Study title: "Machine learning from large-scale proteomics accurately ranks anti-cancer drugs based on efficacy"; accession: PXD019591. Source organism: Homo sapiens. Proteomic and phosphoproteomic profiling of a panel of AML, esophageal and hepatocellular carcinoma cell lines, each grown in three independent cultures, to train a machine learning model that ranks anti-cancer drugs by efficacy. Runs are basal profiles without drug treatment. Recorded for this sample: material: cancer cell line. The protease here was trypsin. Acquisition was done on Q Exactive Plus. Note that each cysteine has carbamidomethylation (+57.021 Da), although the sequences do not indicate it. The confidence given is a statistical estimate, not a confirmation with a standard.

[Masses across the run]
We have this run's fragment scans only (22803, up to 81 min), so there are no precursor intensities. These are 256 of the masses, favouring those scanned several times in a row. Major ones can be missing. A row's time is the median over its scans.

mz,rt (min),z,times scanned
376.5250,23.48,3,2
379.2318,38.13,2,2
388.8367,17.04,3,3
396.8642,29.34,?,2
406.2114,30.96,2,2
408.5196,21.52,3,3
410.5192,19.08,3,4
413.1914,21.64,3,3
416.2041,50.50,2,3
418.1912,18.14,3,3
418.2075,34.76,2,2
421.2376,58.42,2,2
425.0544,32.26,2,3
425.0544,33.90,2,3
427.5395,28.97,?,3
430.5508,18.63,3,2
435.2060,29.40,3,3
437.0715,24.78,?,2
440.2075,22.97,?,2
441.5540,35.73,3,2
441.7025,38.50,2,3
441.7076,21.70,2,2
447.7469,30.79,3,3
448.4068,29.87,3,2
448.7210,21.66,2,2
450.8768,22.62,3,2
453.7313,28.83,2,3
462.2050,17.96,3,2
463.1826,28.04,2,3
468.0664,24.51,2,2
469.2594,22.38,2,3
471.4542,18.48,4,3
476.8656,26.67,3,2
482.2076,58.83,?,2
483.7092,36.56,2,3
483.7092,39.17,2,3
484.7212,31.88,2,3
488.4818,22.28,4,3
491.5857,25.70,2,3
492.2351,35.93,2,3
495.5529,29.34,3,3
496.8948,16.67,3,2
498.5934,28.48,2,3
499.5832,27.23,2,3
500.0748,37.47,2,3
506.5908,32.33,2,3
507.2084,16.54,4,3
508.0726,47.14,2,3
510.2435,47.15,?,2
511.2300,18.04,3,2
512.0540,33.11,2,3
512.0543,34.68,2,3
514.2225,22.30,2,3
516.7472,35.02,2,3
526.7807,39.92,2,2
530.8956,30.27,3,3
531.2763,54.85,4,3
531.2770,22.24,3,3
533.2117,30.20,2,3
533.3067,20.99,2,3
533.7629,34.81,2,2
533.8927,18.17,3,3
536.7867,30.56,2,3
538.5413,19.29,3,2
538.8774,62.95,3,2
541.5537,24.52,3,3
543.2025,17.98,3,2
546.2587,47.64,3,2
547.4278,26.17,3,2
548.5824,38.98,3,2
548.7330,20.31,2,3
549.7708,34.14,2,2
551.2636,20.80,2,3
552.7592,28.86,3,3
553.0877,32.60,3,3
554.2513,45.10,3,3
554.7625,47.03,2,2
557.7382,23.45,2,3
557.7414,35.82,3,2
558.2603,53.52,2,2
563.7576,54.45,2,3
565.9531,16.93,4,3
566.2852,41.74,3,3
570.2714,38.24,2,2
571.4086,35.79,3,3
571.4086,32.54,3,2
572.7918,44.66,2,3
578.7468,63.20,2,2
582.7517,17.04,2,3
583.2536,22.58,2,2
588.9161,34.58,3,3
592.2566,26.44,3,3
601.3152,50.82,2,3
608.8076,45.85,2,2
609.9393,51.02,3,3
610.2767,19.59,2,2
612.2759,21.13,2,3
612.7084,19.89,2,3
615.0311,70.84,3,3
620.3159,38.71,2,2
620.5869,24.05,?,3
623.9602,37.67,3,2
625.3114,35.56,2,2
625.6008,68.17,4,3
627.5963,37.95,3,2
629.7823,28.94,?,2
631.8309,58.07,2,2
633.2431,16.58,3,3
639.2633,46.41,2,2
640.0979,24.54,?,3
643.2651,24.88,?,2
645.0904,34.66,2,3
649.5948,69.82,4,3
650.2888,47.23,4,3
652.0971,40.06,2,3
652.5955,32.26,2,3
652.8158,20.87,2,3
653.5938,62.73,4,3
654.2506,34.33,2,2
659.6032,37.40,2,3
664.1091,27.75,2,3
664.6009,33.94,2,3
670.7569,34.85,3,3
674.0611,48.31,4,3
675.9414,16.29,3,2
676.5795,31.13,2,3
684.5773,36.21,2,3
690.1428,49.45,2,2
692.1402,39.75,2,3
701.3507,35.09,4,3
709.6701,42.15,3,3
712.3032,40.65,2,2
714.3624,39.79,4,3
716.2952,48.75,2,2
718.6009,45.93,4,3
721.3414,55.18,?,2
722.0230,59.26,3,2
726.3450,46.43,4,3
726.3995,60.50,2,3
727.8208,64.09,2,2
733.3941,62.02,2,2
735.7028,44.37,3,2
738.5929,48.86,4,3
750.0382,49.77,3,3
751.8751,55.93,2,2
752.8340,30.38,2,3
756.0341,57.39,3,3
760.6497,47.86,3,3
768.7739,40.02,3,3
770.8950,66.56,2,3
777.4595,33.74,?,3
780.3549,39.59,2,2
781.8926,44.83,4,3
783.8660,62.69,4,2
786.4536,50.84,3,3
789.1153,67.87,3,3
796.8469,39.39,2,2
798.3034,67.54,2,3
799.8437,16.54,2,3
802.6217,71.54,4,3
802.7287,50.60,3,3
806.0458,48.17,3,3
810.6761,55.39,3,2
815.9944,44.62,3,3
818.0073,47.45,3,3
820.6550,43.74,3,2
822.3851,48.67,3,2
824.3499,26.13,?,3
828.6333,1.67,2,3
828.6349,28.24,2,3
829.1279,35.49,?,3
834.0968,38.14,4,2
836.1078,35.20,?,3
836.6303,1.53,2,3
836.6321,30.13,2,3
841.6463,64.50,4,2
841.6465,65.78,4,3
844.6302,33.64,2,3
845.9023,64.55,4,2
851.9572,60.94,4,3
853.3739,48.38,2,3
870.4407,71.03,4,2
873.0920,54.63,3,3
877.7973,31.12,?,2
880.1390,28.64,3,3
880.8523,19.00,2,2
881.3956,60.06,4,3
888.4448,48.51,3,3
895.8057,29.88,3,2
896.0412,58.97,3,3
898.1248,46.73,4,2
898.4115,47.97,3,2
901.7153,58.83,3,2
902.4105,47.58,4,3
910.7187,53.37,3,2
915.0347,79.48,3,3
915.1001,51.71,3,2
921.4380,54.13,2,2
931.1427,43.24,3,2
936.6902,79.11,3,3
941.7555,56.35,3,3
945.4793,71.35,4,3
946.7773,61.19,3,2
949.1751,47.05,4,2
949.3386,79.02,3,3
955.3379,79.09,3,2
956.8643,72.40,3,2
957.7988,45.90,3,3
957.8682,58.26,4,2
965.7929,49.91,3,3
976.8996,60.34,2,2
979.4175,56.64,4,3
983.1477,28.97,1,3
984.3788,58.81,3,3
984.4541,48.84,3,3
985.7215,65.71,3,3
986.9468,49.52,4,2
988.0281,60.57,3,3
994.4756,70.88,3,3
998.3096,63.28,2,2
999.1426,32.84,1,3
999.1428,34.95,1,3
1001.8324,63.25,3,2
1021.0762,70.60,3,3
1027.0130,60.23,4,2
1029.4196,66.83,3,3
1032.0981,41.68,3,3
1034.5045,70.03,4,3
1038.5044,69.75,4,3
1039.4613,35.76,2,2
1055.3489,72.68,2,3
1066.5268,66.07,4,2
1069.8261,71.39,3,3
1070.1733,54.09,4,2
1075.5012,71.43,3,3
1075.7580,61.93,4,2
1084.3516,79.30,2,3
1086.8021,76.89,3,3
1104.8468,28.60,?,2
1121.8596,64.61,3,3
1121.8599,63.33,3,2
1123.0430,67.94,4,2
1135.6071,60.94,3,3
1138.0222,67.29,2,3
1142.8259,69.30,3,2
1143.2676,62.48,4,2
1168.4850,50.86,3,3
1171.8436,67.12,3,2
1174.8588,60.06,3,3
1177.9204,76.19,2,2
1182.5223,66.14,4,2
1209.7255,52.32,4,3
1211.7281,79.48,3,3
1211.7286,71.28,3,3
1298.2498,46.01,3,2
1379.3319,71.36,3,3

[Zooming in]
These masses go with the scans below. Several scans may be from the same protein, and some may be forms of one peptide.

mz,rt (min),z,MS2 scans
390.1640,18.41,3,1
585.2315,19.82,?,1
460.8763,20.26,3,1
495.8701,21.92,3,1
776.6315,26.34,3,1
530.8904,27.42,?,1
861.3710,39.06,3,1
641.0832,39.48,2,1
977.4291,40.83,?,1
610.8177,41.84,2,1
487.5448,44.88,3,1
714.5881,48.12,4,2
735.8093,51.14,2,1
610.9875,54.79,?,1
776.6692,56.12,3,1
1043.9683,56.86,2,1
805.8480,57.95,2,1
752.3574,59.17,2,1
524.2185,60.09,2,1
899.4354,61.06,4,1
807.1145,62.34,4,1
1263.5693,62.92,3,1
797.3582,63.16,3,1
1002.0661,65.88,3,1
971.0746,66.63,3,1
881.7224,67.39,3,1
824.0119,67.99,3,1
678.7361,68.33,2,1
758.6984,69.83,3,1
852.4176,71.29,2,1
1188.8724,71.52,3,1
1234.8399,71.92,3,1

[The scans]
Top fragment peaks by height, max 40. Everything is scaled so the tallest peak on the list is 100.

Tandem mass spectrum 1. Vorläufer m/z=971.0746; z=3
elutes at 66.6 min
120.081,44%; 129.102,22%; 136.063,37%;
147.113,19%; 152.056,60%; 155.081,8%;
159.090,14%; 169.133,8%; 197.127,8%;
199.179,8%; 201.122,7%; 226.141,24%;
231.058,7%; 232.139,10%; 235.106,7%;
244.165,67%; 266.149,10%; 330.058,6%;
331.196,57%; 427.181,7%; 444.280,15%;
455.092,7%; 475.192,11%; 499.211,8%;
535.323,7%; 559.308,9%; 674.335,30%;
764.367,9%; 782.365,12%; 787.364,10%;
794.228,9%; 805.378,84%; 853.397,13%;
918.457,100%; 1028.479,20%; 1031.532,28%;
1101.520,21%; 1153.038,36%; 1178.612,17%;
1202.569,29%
Possible sequences:
#1 GSATAES[Phospho]PVACSNSCSSFILMDDLSPK (prob. 45%)
#2 GSAT[Phospho]AESPVACSNSCSSFILMDDLSPK (prob. 20%)
#3 GS[Phospho]ATAESPVACSNSCSSFILMDDLSPK (prob. 20%)
Protein: PABIR family member 2 (PABIR2, Q7Z309)
Identified fragments (top candidate): y8+ (918.457) | y7+ (805.378) | y2+ (244.165) | y3+ (331.196) | imm F (120.081) | y6+ (674.335) | y9+ (1031.532) | y1-H2O+ (129.102) | y1+ (147.113) | y10+ (1178.612) | y4+ (444.280) | b10-H3PO4+ (853.397) | b9-H3PO4+ (782.365) | y7-H2O+ (787.364) | y5+ (559.308) | PV-CO internal (169.133) | b6-H2O+ (499.211) | PV internal (197.127) | DD internal (231.058) | LS internal (201.122) | SF internal (235.106)

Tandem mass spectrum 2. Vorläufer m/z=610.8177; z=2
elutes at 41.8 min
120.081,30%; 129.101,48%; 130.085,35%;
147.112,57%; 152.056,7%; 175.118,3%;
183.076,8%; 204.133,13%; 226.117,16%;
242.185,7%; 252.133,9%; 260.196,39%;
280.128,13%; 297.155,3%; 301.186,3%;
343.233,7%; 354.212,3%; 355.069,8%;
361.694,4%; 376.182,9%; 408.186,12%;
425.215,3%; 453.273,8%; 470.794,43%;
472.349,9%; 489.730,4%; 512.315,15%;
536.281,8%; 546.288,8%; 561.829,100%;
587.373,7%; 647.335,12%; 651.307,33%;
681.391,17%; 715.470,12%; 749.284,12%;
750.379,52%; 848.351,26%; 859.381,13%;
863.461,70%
Possible sequences:
#1 [Acetyl]-GT[Phospho]PQKDVIIK (prob. 99%)
Protein: Geranylgeranyl transferase type-2 subunit beta (RABGGTB, P53611)
Identified fragments: parent-H3PO4++ (561.829) | b8-H3PO4+ (863.461) | y1+ (147.112) | b7-H3PO4+ (750.379) | y1-H2O+ (129.101) | y8++ (470.794) | y2+ (260.196) | y1-NH3+ (130.085) | b6-H3PO4+ (651.307) | b7+ (848.351) | PQKDVI internal (681.391) | PQ internal (226.117) | y9-H3PO4++ (512.315) | b3-H3PO4+ (280.128) | b4-H3PO4+ (408.186) | b6+ (749.284) | y6+ (715.470) | y4+ (472.349) | b2-H3PO4+ (183.076) | b5-H3PO4+ (536.281) | y5+ (587.373) | y2-H2O+ (242.185) | PQK internal (354.212)

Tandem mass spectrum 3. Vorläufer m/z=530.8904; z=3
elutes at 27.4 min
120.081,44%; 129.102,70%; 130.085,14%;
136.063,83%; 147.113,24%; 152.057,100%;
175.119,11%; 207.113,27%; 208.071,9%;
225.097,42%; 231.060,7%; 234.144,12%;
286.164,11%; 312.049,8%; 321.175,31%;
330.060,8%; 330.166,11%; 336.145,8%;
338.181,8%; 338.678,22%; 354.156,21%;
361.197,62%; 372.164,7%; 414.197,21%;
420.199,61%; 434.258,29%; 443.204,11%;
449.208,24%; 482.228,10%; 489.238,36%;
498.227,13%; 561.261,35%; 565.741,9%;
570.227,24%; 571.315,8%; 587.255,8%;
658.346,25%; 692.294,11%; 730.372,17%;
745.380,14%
Possible sequences:
#1 FSHSGS[Phospho]YSSHISSK (prob. 65%)
#2 FSHS[Phospho]GSYSSHISSK (prob. 30%)
Protein: Zinc finger E-box-binding homeobox 2 (ZEB2, O60315) (or a close relative)
Identified fragments (top candidate): y1-H2O+ (129.102) | imm F (120.081) | y9-H3PO4++ (489.238) | y11-H3PO4++ (561.261) | y3+ (321.175) | y4+ (434.258) | a2+ (207.113) | y6+ (658.346) | y1+ (147.113) | b3-H2O+ (354.156) | y1-NH3+ (130.085) | y7+ (745.380) | parent-H3PO4+++ (498.227) | y2+ (234.144) | y5++ (286.164) | y5+ (571.315) | SHI internal (338.181) | b3+ (372.164)

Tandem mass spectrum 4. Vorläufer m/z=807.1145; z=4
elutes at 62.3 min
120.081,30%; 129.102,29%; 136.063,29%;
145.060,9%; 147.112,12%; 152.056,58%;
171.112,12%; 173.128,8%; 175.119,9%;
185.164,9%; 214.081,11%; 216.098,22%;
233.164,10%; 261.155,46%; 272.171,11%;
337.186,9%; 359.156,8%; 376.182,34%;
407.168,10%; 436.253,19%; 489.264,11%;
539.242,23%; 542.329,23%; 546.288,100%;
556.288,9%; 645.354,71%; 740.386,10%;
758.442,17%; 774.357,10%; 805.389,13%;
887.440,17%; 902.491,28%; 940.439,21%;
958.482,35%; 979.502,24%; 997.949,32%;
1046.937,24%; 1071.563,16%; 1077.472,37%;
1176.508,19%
Possible sequences:
#1 FSLAHSMLAISGHLDS[Phospho]DDDSGSGSLVGIDNK (prob. 65%)
#2 FSLAHSMLAIS[Phospho]GHLDSDDDSGSGSLVGIDNK (prob. 30%)
Protein: TSC22 domain family protein 4 (TSC22D4, Q9Y3Q8)
Identified fragments (top candidate): y5+ (546.288) | y6+ (645.354) | y2+ (261.155) | b9+ (958.482) | y3+ (376.182) | b19-H3PO4++ (997.949) | imm F (120.081) | y1-H2O+ (129.102) | y9+ (902.491) | b19++ (1046.937) | b18-H3PO4++ (940.439) | b8+ (887.440) | y7+ (758.442) | b10+ (1071.563) | GI internal (171.112) | y1+ (147.112) | y4+ (489.264) | b7+ (774.357) | b5+ (556.288) | SG internal (145.060) | y3-NH3+ (359.156)

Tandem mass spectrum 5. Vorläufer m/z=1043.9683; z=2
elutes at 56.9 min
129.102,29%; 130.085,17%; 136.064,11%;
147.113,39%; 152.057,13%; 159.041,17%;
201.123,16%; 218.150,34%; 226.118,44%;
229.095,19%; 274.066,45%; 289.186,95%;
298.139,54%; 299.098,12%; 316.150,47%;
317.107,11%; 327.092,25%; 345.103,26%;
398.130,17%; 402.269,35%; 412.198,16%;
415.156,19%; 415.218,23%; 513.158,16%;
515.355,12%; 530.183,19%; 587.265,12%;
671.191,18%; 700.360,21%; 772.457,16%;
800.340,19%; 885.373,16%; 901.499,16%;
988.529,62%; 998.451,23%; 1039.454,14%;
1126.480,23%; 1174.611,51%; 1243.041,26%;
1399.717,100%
Possible sequences:
#1 [Carbamyl]-DDANNDPQWSEEQLIAAK (prob. 75%)
Protein: Bifunctional phosphoribosylaminoimidazole carboxylase/phosphoribosylaminoimidazole succinocarboxamide synthetase (PAICS, P22234), if the peptide is right
Identified fragments: y12+ (1399.717) | y3+ (289.186) | y9+ (988.529) | y10+ (1174.611) | b2+ (274.066) | PQ internal (226.118) | y1+ (147.113) | y4+ (402.269) | y2+ (218.150) | y1-H2O+ (129.102) | b3+ (345.103) | b3-H2O+ (327.092) | y12++ (700.360) | DANN internal (415.156) | NN internal (229.095) | b6-NH3+ (671.191) | y1-NH3+ (130.085) | b1+ (159.041) | PQW internal (412.198) | y2-NH3+ (201.123) | y7+ (772.457) | y8+ (901.499) | y5+ (515.355) | a3+ (317.107)

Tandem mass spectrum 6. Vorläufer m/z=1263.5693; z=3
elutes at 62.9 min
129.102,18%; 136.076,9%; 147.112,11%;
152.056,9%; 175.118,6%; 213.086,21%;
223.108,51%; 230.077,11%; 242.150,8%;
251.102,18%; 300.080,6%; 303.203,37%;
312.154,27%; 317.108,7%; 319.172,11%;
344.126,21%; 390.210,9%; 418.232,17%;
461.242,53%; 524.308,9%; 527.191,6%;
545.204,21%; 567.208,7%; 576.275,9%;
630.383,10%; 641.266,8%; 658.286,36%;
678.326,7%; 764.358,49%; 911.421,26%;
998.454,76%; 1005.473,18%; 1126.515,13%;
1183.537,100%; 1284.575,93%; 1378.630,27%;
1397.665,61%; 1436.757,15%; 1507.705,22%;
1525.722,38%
Possible sequences: unknown

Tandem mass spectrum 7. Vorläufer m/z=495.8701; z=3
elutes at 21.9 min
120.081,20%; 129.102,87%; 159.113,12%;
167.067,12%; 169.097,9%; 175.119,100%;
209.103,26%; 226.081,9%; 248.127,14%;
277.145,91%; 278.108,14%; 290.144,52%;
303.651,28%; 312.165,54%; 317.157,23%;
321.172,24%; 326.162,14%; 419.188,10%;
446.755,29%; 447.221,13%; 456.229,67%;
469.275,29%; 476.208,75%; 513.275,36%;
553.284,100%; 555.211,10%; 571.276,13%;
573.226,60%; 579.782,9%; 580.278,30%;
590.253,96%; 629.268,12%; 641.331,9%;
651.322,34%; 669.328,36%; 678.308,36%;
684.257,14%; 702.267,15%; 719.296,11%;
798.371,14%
Possible sequences:
#1 ERLNS[Phospho]SENGEDR (prob. 70%)
#2 ERLNSS[Phospho]ENGEDR (prob. 30%)
Protein: Arginine/serine-rich coiled-coil protein 2 (RSRC2, Q7L4I2)
Identified fragments (top candidate): y1+ (175.119) | y5+ (590.253) | y4+ (476.208) | y5-NH3+ (573.226) | y2+ (290.144) | b4+ (513.275) | b6-H3PO4+ (669.328) | y6-NH3+ (702.267) | b7-H3PO4+ (798.371) | y6+ (719.296) | y3+ (419.188)

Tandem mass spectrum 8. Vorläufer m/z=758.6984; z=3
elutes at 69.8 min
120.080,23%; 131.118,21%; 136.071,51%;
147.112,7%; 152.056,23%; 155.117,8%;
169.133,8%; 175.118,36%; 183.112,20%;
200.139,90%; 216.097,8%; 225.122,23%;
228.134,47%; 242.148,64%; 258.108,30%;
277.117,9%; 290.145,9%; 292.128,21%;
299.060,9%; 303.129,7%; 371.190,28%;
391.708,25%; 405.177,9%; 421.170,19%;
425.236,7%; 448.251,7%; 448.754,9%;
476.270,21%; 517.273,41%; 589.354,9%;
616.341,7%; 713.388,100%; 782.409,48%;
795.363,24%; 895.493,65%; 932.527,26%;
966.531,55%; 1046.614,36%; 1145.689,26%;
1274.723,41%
Possible sequences:
#1 NIYQEFLSSQALS[Phospho]PVNIDR (prob. 99%)
Protein: Regulator of G-protein signaling 14 (RGS14, O43566)
Identified fragments: y6+ (713.388) | a2+ (200.139) | y8-H3PO4+ (895.493) | y9-H3PO4+ (966.531) | y7-H3PO4+ (782.409) | b2+ (228.134) | y4+ (517.273) | y1+ (175.118) | QE internal (258.108) | y7-H3PO4++ (391.708) | b6+ (795.363) | imm F (120.080) | YQ internal (292.128) | YQE internal (421.170) | y2+ (290.145) | EF internal (277.117) | QEF internal (405.177) | SQ internal (216.097) | SSQ internal (303.129) | y8-H3PO4++ (448.251) | y5+ (616.341)

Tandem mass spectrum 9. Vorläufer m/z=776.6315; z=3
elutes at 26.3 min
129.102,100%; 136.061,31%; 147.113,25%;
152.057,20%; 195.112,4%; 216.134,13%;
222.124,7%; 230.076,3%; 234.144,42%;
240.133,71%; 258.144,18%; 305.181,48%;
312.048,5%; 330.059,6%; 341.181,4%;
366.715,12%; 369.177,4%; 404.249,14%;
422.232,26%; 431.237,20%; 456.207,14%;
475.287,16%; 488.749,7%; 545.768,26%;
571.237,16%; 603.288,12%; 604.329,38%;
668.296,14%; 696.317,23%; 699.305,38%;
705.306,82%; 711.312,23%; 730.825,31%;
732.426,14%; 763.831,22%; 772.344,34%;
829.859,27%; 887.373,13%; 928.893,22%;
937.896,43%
Possible sequences:
#1 EKT[Phospho]DDTS[Phospho]GEDNDEKEAVASK (prob. 65%)
#2 EKTDDT[Phospho]S[Phospho]GEDNDEKEAVASK (prob. 30%)
Protein: Nuclear receptor corepressor 2 (NCOR2, Q9Y618)
Identified fragments (top candidate): y1-H2O+ (129.102) | b2-H2O+ (240.133) | y3+ (305.181) | y2+ (234.144) | y6+ (604.329) | y14-H3PO4++ (730.825) | y8-H2O++ (422.232) | y10++ (545.768) | y1+ (147.113) | y13++ (696.317) | y8++ (431.237) | b2+ (258.144) | y5+ (475.287) | b5-H3PO4+ (571.237) | b4-H3PO4+ (456.207) | y7+ (732.426) | y4+ (404.249) | y2-H2O+ (216.134) | y7++ (366.715) | y11++ (603.288) | y9++ (488.749) | b3-H3PO4+ (341.181) | DN internal (230.076)

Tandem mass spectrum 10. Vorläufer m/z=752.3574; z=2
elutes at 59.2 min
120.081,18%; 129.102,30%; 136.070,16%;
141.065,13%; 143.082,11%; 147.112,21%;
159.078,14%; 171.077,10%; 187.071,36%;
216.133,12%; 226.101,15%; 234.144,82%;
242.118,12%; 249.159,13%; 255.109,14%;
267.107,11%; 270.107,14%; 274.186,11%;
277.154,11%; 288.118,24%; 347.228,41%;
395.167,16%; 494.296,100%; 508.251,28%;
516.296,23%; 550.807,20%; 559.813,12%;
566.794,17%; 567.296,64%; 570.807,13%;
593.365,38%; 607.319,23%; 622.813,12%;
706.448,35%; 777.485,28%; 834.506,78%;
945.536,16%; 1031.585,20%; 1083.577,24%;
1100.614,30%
Possible sequences:
#1 ADTSS[Phospho]QGALVFLSK (prob. 95%)
Protein: FMR1-interacting protein NUFIP2 (NUFIP2, Q7Z417)
Identified fragments: y4+ (494.296) | y2+ (234.144) | y8+ (834.506) | y3+ (347.228) | y5+ (593.365) | b2+ (187.071) | y6+ (706.448) | y1-H2O+ (129.102) | y7+ (777.485) | b3+ (288.118) | y10-H3PO4++ (516.296) | y1+ (147.112) | y10-H3PO4+ (1031.585) | imm F (120.081) | y9-NH3+ (945.536) | b3-H2O+ (270.107) | a2+ (159.078) | y2-H2O+ (216.133) | y11-H3PO4++ (559.813)

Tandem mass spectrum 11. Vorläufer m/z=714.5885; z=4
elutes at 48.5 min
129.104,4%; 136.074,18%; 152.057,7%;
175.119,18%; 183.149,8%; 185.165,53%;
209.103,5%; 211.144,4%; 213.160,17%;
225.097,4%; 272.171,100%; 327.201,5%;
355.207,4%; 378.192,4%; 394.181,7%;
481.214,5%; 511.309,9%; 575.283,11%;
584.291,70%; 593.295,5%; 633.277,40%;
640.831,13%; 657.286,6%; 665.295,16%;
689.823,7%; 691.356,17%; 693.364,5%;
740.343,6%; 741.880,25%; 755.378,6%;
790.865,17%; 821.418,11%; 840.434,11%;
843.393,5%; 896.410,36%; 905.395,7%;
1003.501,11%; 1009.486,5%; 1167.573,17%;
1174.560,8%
Possible sequences:
#1 VINAAHSFYNGTTTLPISDEDRT[Phospho]PR (prob. 98%)
Protein: GMP synthase [glutamine-hydrolyzing] (GMPS, P49915)
Identified fragments: y2+ (272.171) | y10-H3PO4++ (584.291) | a2+ (185.165) | y10++ (633.277) | y13-H3PO4++ (741.880) | imm Y (136.074) | y1+ (175.119) | y10-H3PO4+ (1167.573) | y13++ (790.865) | y12-H3PO4++ (691.356) | b2+ (213.160) | y11-H3PO4++ (640.831) | b9+ (1003.501) | b8+ (840.434) | y4-H3PO4+ (511.309) | LP-CO internal (183.149) | b11+ (1174.560) | NAAH internal (394.181) | y11++ (689.823) | y6-H3PO4+ (755.378) | y12++ (740.343) | AH internal (209.103) | b7+ (693.364) | b3+ (327.201) | HS internal (225.097) | y6-H3PO4++ (378.192) | y3-H3PO4+ (355.207) | LP internal (211.144)

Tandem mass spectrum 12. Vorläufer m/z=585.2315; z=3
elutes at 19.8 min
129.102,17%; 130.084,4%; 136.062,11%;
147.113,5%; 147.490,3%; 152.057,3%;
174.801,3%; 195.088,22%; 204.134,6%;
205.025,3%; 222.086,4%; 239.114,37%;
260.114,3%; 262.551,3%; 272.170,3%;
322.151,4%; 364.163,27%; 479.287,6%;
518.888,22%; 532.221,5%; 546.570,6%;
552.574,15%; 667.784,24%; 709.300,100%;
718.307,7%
Possible sequences:
#1 THT[Phospho]GERPNACADCGK (prob. 90%)
Protein: Zinc finger protein 787 (ZNF787, Q6DD87)
Identified fragments: y13-H3PO4++ (709.300) | b2+ (239.114) | y3+ (364.163) | y12++ (667.784) | y1-H2O+ (129.102) | parent-H3PO4+++ (552.574) | y2+ (204.134) | y1+ (147.113) | y5-H2O+ (532.221) | y1-NH3+ (130.084) | b3-H3PO4+ (322.151)

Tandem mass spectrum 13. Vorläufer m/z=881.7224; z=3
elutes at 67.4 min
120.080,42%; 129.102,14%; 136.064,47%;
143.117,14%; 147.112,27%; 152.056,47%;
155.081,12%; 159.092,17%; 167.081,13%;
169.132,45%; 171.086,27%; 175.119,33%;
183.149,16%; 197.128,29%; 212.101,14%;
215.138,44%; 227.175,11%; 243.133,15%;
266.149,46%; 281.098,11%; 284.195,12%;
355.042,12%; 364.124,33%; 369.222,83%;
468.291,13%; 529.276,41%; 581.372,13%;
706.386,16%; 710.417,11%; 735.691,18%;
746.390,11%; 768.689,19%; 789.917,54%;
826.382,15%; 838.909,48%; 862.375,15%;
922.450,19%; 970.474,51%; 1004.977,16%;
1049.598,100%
Possible sequences:
#1 LEPVS[Phospho]PPS[Phospho]PPHT[Phospho]DPELELVPPR (prob. 85%)
Protein: Nuclear receptor corepressor 2 (NCOR2, Q9Y618)
Identified fragments: y9+ (1049.598) | y3+ (369.222) | y14-H3PO4++ (789.917) | y17-H3PO4++ (970.474) | y14++ (838.909) | PV-CO internal (169.132) | a2+ (215.138) | y1+ (175.119) | PVS[Phospho] internal (364.124) | PV internal (197.128) | b2+ (243.133) | y5+ (581.372) | y4+ (468.291) | y6+ (710.417)

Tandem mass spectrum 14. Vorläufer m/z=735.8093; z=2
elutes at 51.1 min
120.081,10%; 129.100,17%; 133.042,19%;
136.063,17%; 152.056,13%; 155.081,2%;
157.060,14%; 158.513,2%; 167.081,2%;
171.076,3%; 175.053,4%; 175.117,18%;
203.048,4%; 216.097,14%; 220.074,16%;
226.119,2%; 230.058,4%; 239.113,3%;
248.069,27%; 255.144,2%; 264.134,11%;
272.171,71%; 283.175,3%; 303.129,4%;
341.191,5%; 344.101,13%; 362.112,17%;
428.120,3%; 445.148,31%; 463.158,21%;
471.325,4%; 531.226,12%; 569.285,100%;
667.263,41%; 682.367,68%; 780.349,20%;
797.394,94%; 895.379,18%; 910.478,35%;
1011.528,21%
Possible sequences:
#1 CSNTIDLPMS[Phospho]PR (prob. 99%)
Protein: Signal transducer and activator of transcription 3 (STAT3, P40763)
Identified fragments: y5-H3PO4+ (569.285) | y7-H3PO4+ (797.394) | y2+ (272.171) | y6-H3PO4+ (682.367) | y5+ (667.263) | y8-H3PO4+ (910.478) | b4-H2O+ (445.148) | b2+ (248.069) | b4+ (463.158) | y9-H3PO4+ (1011.528) | y6+ (780.349) | a1+ (133.042) | y7+ (895.379) | y1+ (175.117) | b3+ (362.112) | a2+ (220.074) | NT internal (216.097) | b3-H2O+ (344.101) | y3-H3PO4+ (341.191) | b2-H2O+ (230.058) | SNT internal (303.129) | y2-NH3+ (255.144)

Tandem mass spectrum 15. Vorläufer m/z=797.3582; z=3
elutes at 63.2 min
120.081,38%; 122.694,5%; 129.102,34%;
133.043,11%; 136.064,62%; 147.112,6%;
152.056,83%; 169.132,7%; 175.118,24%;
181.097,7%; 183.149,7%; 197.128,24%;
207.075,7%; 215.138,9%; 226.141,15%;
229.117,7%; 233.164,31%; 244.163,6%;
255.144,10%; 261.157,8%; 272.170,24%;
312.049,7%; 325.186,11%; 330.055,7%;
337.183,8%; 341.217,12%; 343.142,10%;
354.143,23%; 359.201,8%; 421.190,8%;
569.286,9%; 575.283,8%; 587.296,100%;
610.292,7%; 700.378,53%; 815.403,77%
Possible sequences:
#1 FICVT[Phospho]PTTCSNTIDLPMSPR (prob. 40%)
#2 FICVTPTTCS[Phospho]NTIDLPMSPR (prob. 20%)
#3 FICVTPTTCSNT[Phospho]IDLPMSPR (prob. 15%)
#4 FICVTPTT[Phospho]CSNTIDLPMSPR (prob. 10%)
Protein: Signal transducer and activator of transcription 3 (STAT3, P40763), if the peptide is right
Identified fragments (top candidate): y5+ (587.296) | y7+ (815.403) | y6+ (700.378) | imm F (120.081) | a2+ (233.164) | TI-H2O internal (197.128) | y1+ (175.118) | y2+ (272.170) | imm C(cam) (133.043) | y2-NH3+ (255.144) | TI internal (215.138) | y5-H2O+ (569.286) | b3+ (421.190) | b2+ (261.157) | y3+ (359.201) | ID internal (229.117)

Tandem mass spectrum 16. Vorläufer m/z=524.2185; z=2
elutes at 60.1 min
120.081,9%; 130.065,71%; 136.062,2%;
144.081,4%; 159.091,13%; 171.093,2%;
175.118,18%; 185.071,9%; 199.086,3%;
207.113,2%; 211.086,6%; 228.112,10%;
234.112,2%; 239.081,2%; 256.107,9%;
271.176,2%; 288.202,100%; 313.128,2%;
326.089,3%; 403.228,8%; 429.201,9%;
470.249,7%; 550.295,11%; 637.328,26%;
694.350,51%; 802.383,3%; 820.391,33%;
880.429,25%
Possible sequences:
#1 S[Phospho]WGSFDLR (prob. 99%)
Protein: FMR1-interacting protein NUFIP2 (NUFIP2, Q7Z417)
Identified fragments: y2+ (288.202) | y6+ (694.350) | y5+ (637.328) | y7+ (880.429) | y1+ (175.118) | imm W (159.091) | y4+ (550.295) | imm F (120.081) | b2-H3PO4+ (256.107) | y3+ (403.228) | a2+ (326.089) | y2-NH3+ (271.176) | b3-H3PO4+ (313.128)

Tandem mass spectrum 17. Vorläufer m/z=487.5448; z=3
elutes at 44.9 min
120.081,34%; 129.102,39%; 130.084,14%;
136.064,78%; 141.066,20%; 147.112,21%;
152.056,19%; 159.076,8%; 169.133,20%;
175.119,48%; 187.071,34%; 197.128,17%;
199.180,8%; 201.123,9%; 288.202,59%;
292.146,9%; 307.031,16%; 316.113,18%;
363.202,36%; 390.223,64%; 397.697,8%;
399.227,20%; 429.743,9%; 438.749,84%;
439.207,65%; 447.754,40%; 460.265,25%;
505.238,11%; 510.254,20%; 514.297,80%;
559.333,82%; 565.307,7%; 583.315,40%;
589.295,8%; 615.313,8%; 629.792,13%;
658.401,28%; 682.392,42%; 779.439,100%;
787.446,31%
Possible sequences:
#1 NGS[Phospho]LTNHFSFEK (prob. 80%)
#2 NGSLT[Phospho]NHFSFEK (prob. 10%)
Protein: Trifunctional purine biosynthetic protein adenosine-3 (GART, P22102)
Identified fragments (top candidate): y1-H2O+ (129.102) | imm F (120.081) | y1+ (147.112) | y4+ (510.254) | y1-NH3+ (130.084) | y8++ (505.238) | y6++ (397.697)

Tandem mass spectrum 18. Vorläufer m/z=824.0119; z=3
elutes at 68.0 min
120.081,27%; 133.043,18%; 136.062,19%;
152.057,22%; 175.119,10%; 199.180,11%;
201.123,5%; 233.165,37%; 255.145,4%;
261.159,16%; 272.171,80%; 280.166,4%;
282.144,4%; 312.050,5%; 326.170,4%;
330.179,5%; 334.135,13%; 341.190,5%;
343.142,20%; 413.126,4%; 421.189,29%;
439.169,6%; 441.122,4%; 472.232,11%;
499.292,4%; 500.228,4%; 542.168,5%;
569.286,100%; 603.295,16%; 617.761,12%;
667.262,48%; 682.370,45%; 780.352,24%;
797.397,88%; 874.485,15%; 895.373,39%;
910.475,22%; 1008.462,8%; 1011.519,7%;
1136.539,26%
Relative to scan 14, this peptide measures about 999.41 Da heavier. Shared peaks include that scan's y1+, y2+, y5+, y6+ and y7+.
Possible sequences:
#1 FICVT[Phospho]PTTCSNTIDLPMS[Phospho]PR (prob. 60%)
#2 FICVTPTTCS[Phospho]NTIDLPMS[Phospho]PR (prob. 20%)
#3 FICVTPTT[Phospho]CSNTIDLPMS[Phospho]PR (prob. 10%)
#4 FICVTPT[Phospho]TCSNTIDLPMS[Phospho]PR (prob. 5%)
Protein: Signal transducer and activator of transcription 3 (STAT3, P40763)
Identified fragments (top candidate): y5-H3PO4+ (569.286) | y7-H3PO4+ (797.397) | y2+ (272.171) | y5+ (667.262) | y6-H3PO4+ (682.370) | y7+ (895.373) | a2+ (233.165) | b3+ (421.189) | imm F (120.081) | y6+ (780.352) | y8-H3PO4+ (910.475) | imm C(cam) (133.043) | b2+ (261.159) | b5-H3PO4+ (603.295) | y5++ (334.135) | y4-H3PO4+ (472.232) | y1+ (175.119) | y8+ (1008.462) | y9-H3PO4+ (1011.519) | y3+ (439.169) | y3-H3PO4+ (341.190) | y2-NH3+ (255.145) | DLP internal (326.170) | CVT[Phospho] internal (441.122)

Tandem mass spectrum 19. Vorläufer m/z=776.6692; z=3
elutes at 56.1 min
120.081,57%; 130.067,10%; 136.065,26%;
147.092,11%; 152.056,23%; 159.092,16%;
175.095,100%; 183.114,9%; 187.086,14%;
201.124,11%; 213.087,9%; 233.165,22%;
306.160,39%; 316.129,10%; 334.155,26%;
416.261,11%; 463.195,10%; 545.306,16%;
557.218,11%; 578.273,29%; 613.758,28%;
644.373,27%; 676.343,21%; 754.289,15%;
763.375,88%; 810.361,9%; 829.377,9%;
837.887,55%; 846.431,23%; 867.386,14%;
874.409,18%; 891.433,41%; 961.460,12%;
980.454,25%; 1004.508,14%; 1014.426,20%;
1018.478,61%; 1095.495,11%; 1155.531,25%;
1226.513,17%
Possible sequences:
#1 IFCCHGGLS[Phospho]PDLQSMEQIR (prob. 90%)
Protein: Serine/threonine-protein phosphatase PP1-alpha catalytic subunit (PPP1CA, P62136) (or a close relative)
Identified fragments: y6+ (763.375) | imm F (120.081) | y7+ (891.433) | b11-H3PO4++ (613.758) | a2+ (233.165) | y5+ (676.343) | b9-H3PO4+ (1014.426) | b11-H3PO4+ (1226.513) | y4+ (545.306) | y8+ (1004.508) | y3+ (416.261)
Another precursor seems to contribute: FWEVISDEHGIDPTGTYHGDSDLQLDR/4 at m/z 776.36, with b2+ (334.155) | b3+ (463.195) | y5+ (644.373) | y7+ (846.431) | y8+ (961.460) | y9+ (1018.478) | y10+ (1155.531)

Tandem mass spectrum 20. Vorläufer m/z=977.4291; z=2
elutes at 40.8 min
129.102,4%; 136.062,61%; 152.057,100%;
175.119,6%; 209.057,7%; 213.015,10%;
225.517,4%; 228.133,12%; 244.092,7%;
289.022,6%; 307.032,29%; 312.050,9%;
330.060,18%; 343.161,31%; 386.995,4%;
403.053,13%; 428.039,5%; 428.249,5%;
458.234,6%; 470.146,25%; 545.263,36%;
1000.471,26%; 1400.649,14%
Possible sequences:
#1 VQDLSAGGQGS[Phospho]LTDSGPER (prob. 85%)
Protein: Alpha-taxilin (TXLNA, P40222)
Identified fragments: y5+ (545.263) | b3+ (343.161) | y10-H3PO4+ (1000.471) | y15-H3PO4+ (1400.649) | b2+ (228.133) | y4+ (458.234) | y1+ (175.119)

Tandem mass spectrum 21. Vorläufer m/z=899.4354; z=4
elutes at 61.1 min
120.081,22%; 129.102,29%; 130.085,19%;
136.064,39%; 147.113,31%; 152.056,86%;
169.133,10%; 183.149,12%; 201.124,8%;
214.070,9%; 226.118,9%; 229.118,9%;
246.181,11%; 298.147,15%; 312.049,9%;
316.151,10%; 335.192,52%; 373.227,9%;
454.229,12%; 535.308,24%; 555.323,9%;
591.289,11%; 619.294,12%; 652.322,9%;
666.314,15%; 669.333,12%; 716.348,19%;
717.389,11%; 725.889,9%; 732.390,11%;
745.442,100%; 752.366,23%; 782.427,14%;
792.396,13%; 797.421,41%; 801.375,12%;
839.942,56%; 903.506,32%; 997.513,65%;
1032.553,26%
Possible sequences:
#1 SREPQAKPQLDLSIDSLDLS[Phospho]CEEGTPLSITSK (prob. 90%)
Protein: Nuclear mitotic apparatus protein 1 (NUMA1, Q14980)
Identified fragments: y7+ (745.442) | b18++ (997.513) | b15++ (839.942) | y3+ (335.192) | b7+ (797.421) | y9+ (903.506) | y1+ (147.113) | y1-H2O+ (129.102) | y10+ (1032.553) | y5+ (535.308) | y14-H3PO4++ (752.366) | y1-NH3+ (130.085) | b14++ (782.427) | b6+ (669.333) | PQLD internal (454.229) | DLS internal (316.151) | LD internal (229.118) | y12-H2O++ (652.322) | PQ internal (226.118) | b13++ (725.889) | y7++ (373.227) | LS internal (201.124)

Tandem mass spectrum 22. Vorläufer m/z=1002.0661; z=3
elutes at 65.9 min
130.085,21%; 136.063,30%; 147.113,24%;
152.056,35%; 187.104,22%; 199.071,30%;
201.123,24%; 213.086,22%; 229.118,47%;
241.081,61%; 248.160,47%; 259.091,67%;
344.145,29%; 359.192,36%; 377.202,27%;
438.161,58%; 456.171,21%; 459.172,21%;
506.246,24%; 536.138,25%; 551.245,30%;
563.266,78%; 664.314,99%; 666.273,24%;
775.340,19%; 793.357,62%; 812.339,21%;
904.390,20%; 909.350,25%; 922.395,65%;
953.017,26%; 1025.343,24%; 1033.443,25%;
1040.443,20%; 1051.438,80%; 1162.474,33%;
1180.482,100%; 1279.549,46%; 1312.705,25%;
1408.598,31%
Possible sequences:
#1 EQS[Phospho]ELDQDLDDVEEVEEEETGEETK (prob. 99%)
Protein: Nucleosome assembly protein 1-like 1 (NAP1L1, P55209)
Identified fragments: y10+ (1180.482) | y6+ (664.314) | y9+ (1051.438) | y5+ (563.266) | EE internal (259.091) | y8+ (922.395) | y7+ (793.357) | b2-NH3+ (241.081) | LD internal (229.118) | y2+ (248.160) | y11+ (1279.549) | y3-H2O+ (359.192) | y10-H2O+ (1162.474) | y12+ (1408.598) | DLD internal (344.145) | y3+ (377.202) | b4-H2O+ (536.138) | b8+ (1025.343) | LD-CO internal (201.123) | y1+ (147.113) | y4+ (506.246) | DLDD internal (459.172) | b4-H3PO4+ (456.171) | y1-NH3+ (130.085) | b7-H3PO4+ (812.339) | y8-H2O+ (904.390) | b9-H3PO4+ (1040.443) | y7-H2O+ (775.340)

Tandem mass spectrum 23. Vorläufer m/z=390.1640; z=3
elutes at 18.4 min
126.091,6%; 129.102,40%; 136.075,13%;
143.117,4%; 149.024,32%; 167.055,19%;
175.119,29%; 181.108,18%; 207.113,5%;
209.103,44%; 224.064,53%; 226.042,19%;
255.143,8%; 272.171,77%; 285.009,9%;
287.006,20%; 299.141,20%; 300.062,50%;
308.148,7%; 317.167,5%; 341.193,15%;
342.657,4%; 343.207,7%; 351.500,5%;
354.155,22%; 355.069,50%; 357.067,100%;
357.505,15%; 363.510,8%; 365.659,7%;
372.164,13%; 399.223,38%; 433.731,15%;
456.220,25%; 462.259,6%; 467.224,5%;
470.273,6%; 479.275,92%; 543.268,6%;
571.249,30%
Possible sequences:
#1 HAYKDDS[Phospho]PR (prob. 99%)
Protein: A-kinase anchor protein 17A (AKAP17A, Q02040)
Identified fragments: y2+ (272.171) | b2+ (209.103) | y5-H3PO4+ (571.249) | y1+ (175.119) | y4-H3PO4+ (456.220) | b3-H2O+ (354.155) | b5-H2O++ (299.141) | a2+ (181.108) | parent-H3PO4+++ (357.505) | y3-H3PO4+ (341.193) | b3+ (372.164) | imm Y (136.075) | y2-NH3+ (255.143) | b6++ (365.659) | b5++ (308.148) | y8-H3PO4++ (467.224)

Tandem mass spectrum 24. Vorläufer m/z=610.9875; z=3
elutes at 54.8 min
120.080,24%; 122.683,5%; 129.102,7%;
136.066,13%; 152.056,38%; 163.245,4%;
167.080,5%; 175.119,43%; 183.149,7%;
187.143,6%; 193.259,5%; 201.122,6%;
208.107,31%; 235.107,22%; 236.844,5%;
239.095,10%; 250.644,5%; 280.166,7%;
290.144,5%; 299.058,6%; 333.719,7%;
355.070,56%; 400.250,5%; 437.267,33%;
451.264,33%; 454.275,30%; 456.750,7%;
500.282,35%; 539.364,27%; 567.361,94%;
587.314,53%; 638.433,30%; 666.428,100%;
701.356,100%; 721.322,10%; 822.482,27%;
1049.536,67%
Possible sequences:
#1 RIPSIVSS[Phospho]PLNSPLDR (prob. 70%)
#2 RIPSIVS[Phospho]SPLNSPLDR (prob. 25%)
Protein: Nuclear pore complex protein Nup153 (NUP153, P49790)
Identified fragments (top candidate): y6+ (701.356) | b6+ (666.428) | b5+ (567.361) | y5+ (587.314) | y1+ (175.119) | y4+ (500.282) | b4+ (454.275) | a6+ (638.433) | a5+ (539.364) | b8-H3PO4+ (822.482) | b6++ (333.719) | SI internal (201.122) | y2+ (290.144) | y4++ (250.644)

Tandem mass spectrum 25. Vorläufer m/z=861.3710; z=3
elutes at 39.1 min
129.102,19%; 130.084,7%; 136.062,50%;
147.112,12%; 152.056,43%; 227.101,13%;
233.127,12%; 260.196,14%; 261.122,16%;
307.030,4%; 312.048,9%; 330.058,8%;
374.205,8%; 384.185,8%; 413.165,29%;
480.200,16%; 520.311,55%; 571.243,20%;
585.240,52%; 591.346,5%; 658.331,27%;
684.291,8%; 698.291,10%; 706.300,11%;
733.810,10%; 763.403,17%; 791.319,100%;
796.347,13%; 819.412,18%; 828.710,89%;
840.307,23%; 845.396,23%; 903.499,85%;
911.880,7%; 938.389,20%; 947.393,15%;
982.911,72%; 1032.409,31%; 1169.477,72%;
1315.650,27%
Possible sequences:
#1 YCRPES[Phospho]QEHPEADPGSAAPYLK (prob. 99%)
Protein: Signal transducer and activator of transcription 3 (STAT3, P40763)
Identified fragments: b13-H3PO4++ (791.319) | parent-H3PO4+++ (828.710) | y9+ (903.499) | b18-H3PO4++ (982.911) | b9-H3PO4+ (1169.477) | y4+ (520.311) | b9-H3PO4++ (585.240) | b8-H3PO4+ (1032.409) | PEAD internal (413.165) | y13+ (1315.650) | y13++ (658.331) | b13++ (840.307) | y1-H2O+ (129.102) | b3+ (480.200) | PY internal (261.122) | b17-H3PO4++ (947.393) | y2+ (260.196) | PE internal (227.101) | PY-CO internal (233.127) | y1+ (147.112) | b5+ (706.300) | b12-H3PO4++ (733.810) | b11-H3PO4++ (698.291) | PGSAA internal (384.185) | PYL internal (374.205) | y1-NH3+ (130.084) | b16-H3PO4++ (911.880) | y5+ (591.346)

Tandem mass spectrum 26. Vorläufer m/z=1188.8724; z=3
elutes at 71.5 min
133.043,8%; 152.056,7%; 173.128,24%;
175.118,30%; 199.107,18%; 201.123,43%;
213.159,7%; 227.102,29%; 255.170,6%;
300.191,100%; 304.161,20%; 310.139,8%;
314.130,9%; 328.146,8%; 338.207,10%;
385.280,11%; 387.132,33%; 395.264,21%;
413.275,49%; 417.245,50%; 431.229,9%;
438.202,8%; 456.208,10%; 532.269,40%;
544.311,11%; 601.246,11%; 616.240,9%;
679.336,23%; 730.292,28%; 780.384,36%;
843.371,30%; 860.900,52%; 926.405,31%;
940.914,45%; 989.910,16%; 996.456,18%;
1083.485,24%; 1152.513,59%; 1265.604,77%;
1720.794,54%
Possible sequences:
#1 SLVLMPESSAEEITVCPETQLS[Phospho]SSETFDLER (prob. 95%)
Protein: BRCA1-A complex subunit RAP80 (UIMC1, Q96RL1)
Identified fragments: b3+ (300.191) | y11-H3PO4+ (1265.604) | y10-H3PO4+ (1152.513) | y15-H3PO4+ (1720.794) | y15-H3PO4++ (860.900) | y3+ (417.245) | b4+ (413.275) | y16-H3PO4++ (940.914) | b2+ (201.123) | y4+ (532.269) | y6+ (780.384) | CPE internal (387.132) | y1+ (175.118) | PE internal (227.102) | a2+ (173.128) | y9+ (1083.485) | y5+ (679.336) | b4-H2O+ (395.264) | y2+ (304.161) | PE-CO internal (199.107) | y8+ (996.456) | y16++ (989.910) | a4+ (385.280) | PESSAE internal (601.246) | b5+ (544.311) | PETQ internal (456.208) | PET-H2O internal (310.139) | imm C(cam) (133.043) | PET internal (328.146) | LV internal (213.159)

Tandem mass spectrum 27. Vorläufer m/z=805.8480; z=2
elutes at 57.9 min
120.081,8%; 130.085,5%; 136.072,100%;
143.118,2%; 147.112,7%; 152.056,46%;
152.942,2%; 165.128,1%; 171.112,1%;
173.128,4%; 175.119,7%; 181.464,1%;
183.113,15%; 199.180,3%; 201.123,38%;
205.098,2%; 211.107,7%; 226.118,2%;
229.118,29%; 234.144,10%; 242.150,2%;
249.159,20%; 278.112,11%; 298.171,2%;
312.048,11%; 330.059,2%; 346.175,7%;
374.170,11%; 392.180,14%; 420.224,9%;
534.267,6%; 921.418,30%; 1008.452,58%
Possible sequences:
#1 EVYLSGS[Phospho]FNNWSK (prob. 90%)
#2 EVYLS[Phospho]GSFNNWSK (prob. 10%)
Protein: 5'-AMP-activated protein kinase subunit beta-1 (PRKAB1, Q9Y478)
Identified fragments (top candidate): y9-H3PO4+ (1008.452) | a2+ (201.123) | y8-H3PO4+ (921.418) | b2+ (229.118) | b3+ (392.180) | b3-H2O+ (374.170) | y2+ (234.144) | y3+ (420.224) | imm F (120.081) | b2-H2O+ (211.107) | y1+ (147.112) | y4+ (534.267) | y1-NH3+ (130.085)

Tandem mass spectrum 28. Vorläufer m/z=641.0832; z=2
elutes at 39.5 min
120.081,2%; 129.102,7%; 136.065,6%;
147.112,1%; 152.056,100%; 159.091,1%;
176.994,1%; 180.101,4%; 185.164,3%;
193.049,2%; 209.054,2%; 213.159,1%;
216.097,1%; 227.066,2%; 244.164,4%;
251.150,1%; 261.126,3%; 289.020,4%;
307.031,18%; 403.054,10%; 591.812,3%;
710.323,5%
Possible sequences: none found

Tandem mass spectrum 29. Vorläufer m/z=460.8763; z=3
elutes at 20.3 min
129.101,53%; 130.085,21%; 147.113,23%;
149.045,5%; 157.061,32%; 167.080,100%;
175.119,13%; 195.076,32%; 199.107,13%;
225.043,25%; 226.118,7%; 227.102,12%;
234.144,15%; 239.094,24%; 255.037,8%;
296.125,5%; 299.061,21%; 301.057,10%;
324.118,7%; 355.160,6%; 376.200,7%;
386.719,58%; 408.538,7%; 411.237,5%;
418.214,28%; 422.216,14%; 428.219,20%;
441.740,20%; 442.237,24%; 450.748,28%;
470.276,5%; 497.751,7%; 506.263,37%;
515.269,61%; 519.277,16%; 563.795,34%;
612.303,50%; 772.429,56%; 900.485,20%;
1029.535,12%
Possible sequences:
#1 SS[Phospho]PEQPRPSTSK (prob. 60%)
#2 S[Phospho]SPEQPRPSTSK (prob. 40%)
Protein: Protein PML (PML, P29590)
Identified fragments (top candidate): y9++ (515.269) | y7++ (386.719) | y7+ (772.429) | y1-H2O+ (129.101) | y9-H2O++ (506.263) | y10++ (563.795) | b2-H3PO4+ (157.061) | y8++ (450.748) | y8-NH3++ (442.237) | y1+ (147.113) | y1-NH3+ (130.085) | parent-H3PO4+++ (428.219) | y8-H2O++ (441.740) | y8+ (900.485) | y5+ (519.277) | y2+ (234.144) | PE-CO internal (199.107) | PE internal (227.102) | y9+ (1029.535) | b2+ (255.037) | y10+++ (376.200) | QP internal (226.118) | PEQ internal (355.160)

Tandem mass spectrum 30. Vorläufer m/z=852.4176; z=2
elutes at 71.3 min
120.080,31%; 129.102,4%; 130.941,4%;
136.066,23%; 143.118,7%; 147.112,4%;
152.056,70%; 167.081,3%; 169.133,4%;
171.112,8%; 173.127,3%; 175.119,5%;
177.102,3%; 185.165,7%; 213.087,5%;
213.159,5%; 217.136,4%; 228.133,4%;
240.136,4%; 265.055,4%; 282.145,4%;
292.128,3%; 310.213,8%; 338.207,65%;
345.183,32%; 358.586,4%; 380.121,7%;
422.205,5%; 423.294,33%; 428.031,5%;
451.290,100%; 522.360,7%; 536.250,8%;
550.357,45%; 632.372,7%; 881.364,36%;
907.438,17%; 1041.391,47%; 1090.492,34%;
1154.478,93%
Possible sequences:
#1 [Gln->pyro-Glu]-QLILVLCSEENM[Oxidation]QK (prob. 99%)
Protein: Leucine-rich PPR motif-containing protein, mitochondrial (LRPPRC, P42704)
Identified fragments: b4+ (451.290) | y9+ (1154.478) | b3+ (338.207) | y8+ (1041.391) | b5+ (550.357) | y7+ (881.364) | a4+ (423.294) | y4+ (536.250) | a3+ (310.213) | LV-CO internal (185.165) | a5+ (522.360) | LV internal (213.159) | y3+ (422.205) | y1+ (147.112) | y1-H2O+ (129.102)

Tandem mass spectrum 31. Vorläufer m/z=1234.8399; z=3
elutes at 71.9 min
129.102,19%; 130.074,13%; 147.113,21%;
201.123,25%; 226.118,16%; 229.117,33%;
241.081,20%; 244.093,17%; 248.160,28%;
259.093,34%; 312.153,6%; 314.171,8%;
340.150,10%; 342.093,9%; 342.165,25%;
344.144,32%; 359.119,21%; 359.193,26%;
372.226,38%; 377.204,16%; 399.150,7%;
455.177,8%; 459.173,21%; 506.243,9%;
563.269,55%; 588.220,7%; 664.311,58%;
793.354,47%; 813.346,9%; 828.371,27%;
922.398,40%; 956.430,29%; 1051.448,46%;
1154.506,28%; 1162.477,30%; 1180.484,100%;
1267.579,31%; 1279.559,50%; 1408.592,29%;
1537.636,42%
Compared with scan 22, the neutral mass is about 698.32 Da heavier. Recurring here: that scan's y5+, y6+, y7+, y8+, y9+, y10+, y11+ and y12+.
Possible sequences:
#1 [Acetyl]-ADIDNKEQS[Phospho]ELDQDLDDVEEVEEEETGEETK (prob. 99%)
Protein: Nucleosome assembly protein 1-like 1 (NAP1L1, P55209)
Identified fragments: y10+ (1180.484) | y6+ (664.311) | y5+ (563.269) | y11+ (1279.559) | y7+ (793.354) | y9+ (1051.448) | y13+ (1537.636) | y8+ (922.398) | EE internal (259.093) | DI internal (229.117) | DID internal (344.144) | b11-H3PO4+ (1267.579) | y10-H2O+ (1162.477) | b8+ (956.430) | y12+ (1408.592) | y2+ (248.160) | b7+ (828.371) | y3-H2O+ (359.193) | DI-CO internal (201.123) | b3+ (342.165) | y1+ (147.113) | DLDD internal (459.173) | DQD internal (359.119) | EE-H2O internal (241.081) | y1-H2O+ (129.102) | DQ internal (244.093) | y3+ (377.204) | b14-H3PO4++ (813.346) | y4+ (506.243) | a3+ (314.171)

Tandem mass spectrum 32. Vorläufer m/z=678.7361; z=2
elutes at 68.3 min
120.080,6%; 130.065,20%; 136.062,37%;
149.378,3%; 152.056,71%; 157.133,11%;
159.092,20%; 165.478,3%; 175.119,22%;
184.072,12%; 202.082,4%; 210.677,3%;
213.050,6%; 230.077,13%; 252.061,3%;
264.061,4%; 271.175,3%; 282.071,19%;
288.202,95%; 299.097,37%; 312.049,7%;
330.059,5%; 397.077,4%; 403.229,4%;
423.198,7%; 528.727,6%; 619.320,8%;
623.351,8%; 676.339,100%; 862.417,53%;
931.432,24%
Against scan 16, this peptide measures about 309.04 Da heavier. Recurring here: that scan's y1+, y2+ and y3+.
Possible sequences:
#1 NDS[Phospho]WGS[Phospho]FDLR (prob. 99%)
Protein: FMR1-interacting protein NUFIP2 (NUFIP2, Q7Z417)
Identified fragments: y6-H3PO4+ (676.339) | y2+ (288.202) | y7-H3PO4+ (862.417) | b3-H3PO4+ (299.097) | y1+ (175.119) | imm W (159.092) | b2+ (230.077) | y5-H3PO4+ (619.320) | b2-NH3+ (213.050) | imm F (120.080) | b3+ (397.077) | y3+ (403.229) | a2+ (202.082) | y2-NH3+ (271.175)

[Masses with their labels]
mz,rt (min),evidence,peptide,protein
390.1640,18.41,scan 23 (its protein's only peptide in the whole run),HAYKDDS[Phospho]PR,AKAP17A (rests on one peptide)
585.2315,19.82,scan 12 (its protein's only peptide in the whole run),THT[Phospho]GERPNACADCGK,ZNF787 (rests on one peptide)
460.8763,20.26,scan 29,SS[Phospho]PEQPRPSTSK (site uncertain),PML
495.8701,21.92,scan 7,ERLNS[Phospho]SENGEDR (site uncertain),RSRC2
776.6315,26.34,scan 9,EKT[Phospho]DDTS[Phospho]GEDNDEKEAVASK (site uncertain),NCOR2
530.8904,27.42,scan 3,FSHSGS[Phospho]YSSHISSK (site uncertain),ZEB2 (or a close relative)
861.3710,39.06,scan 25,YCRPES[Phospho]QEHPEADPGSAAPYLK,STAT3
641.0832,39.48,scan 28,unlabelled,-
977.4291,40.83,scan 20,VQDLSAGGQGS[Phospho]LTDSGPER,TXLNA
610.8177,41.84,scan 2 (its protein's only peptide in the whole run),[Acetyl]-GT[Phospho]PQKDVIIK,RABGGTB (rests on one peptide)
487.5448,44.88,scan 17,NGS[Phospho]LTNHFSFEK (site uncertain),GART
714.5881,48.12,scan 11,VINAAHSFYNGTTTLPISDEDRT[Phospho]PR,GMPS
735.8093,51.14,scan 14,CSNTIDLPMS[Phospho]PR,STAT3
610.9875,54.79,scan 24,RIPSIVSS[Phospho]PLNSPLDR (site uncertain),NUP153
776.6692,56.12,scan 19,IFCCHGGLS[Phospho]PDLQSMEQIR,PPP1CA (or a close relative)
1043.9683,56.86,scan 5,[Carbamyl]-DDANNDPQWSEEQLIAAK (uncertain),"PAICS, if the peptide is right"
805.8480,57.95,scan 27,EVYLSGS[Phospho]FNNWSK (site uncertain),PRKAB1
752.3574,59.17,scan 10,ADTSS[Phospho]QGALVFLSK,NUFIP2
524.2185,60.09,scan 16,S[Phospho]WGSFDLR,NUFIP2
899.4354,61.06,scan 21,SREPQAKPQLDLSIDSLDLS[Phospho]CEEGTPLSITSK,NUMA1
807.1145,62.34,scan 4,FSLAHSMLAISGHLDS[Phospho]DDDSGSGSLVGIDNK (site uncertain),TSC22D4
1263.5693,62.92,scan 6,unlabelled,-
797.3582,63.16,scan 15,FICVT[Phospho]PTTCSNTIDLPMSPR (only a guess),"STAT3, if the peptide is right"
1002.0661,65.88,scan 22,EQS[Phospho]ELDQDLDDVEEVEEEETGEETK,NAP1L1
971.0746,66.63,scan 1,GSATAES[Phospho]PVACSNSCSSFILMDDLSPK (site uncertain),PABIR2
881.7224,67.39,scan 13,LEPVS[Phospho]PPS[Phospho]PPHT[Phospho]DPELELVPPR,NCOR2
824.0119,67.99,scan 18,FICVT[Phospho]PTTCSNTIDLPMS[Phospho]PR (site uncertain),STAT3
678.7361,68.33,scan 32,NDS[Phospho]WGS[Phospho]FDLR,NUFIP2
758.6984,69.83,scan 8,NIYQEFLSSQALS[Phospho]PVNIDR,RGS14
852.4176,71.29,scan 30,[Gln->pyro-Glu]-QLILVLCSEENM[Oxidation]QK,LRPPRC
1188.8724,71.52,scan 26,SLVLMPESSAEEITVCPETQLS[Phospho]SSETFDLER,UIMC1
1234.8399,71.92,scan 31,[Acetyl]-ADIDNKEQS[Phospho]ELDQDLDDVEEVEEEETGEETK,NAP1L1

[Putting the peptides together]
- Scans 9 and 13: 2 peptides of Nuclear receptor corepressor 2 (NCOR2, Q9Y618). These scans cover residues 145-166 and 548-567 of its 2514 residues.
- Scans 10, 16 and 32: 3 peptides of FMR1-interacting protein NUFIP2 (NUFIP2, Q7Z417). These scans cover residues 604-617 and 650-659 of its 695 residues.
- Scans 14, 18 and 25: 3 peptides of Signal transducer and activator of transcription 3 (STAT3, P40763). These scans cover residues 686-707 and 710-729 of its 770 residues. Scan 15 may belong here too.
- Scans 22 and 31: 2 peptides of Nucleosome assembly protein 1-like 1 (NAP1L1, P55209). These scans cover residues 2-32 of its 391 residues.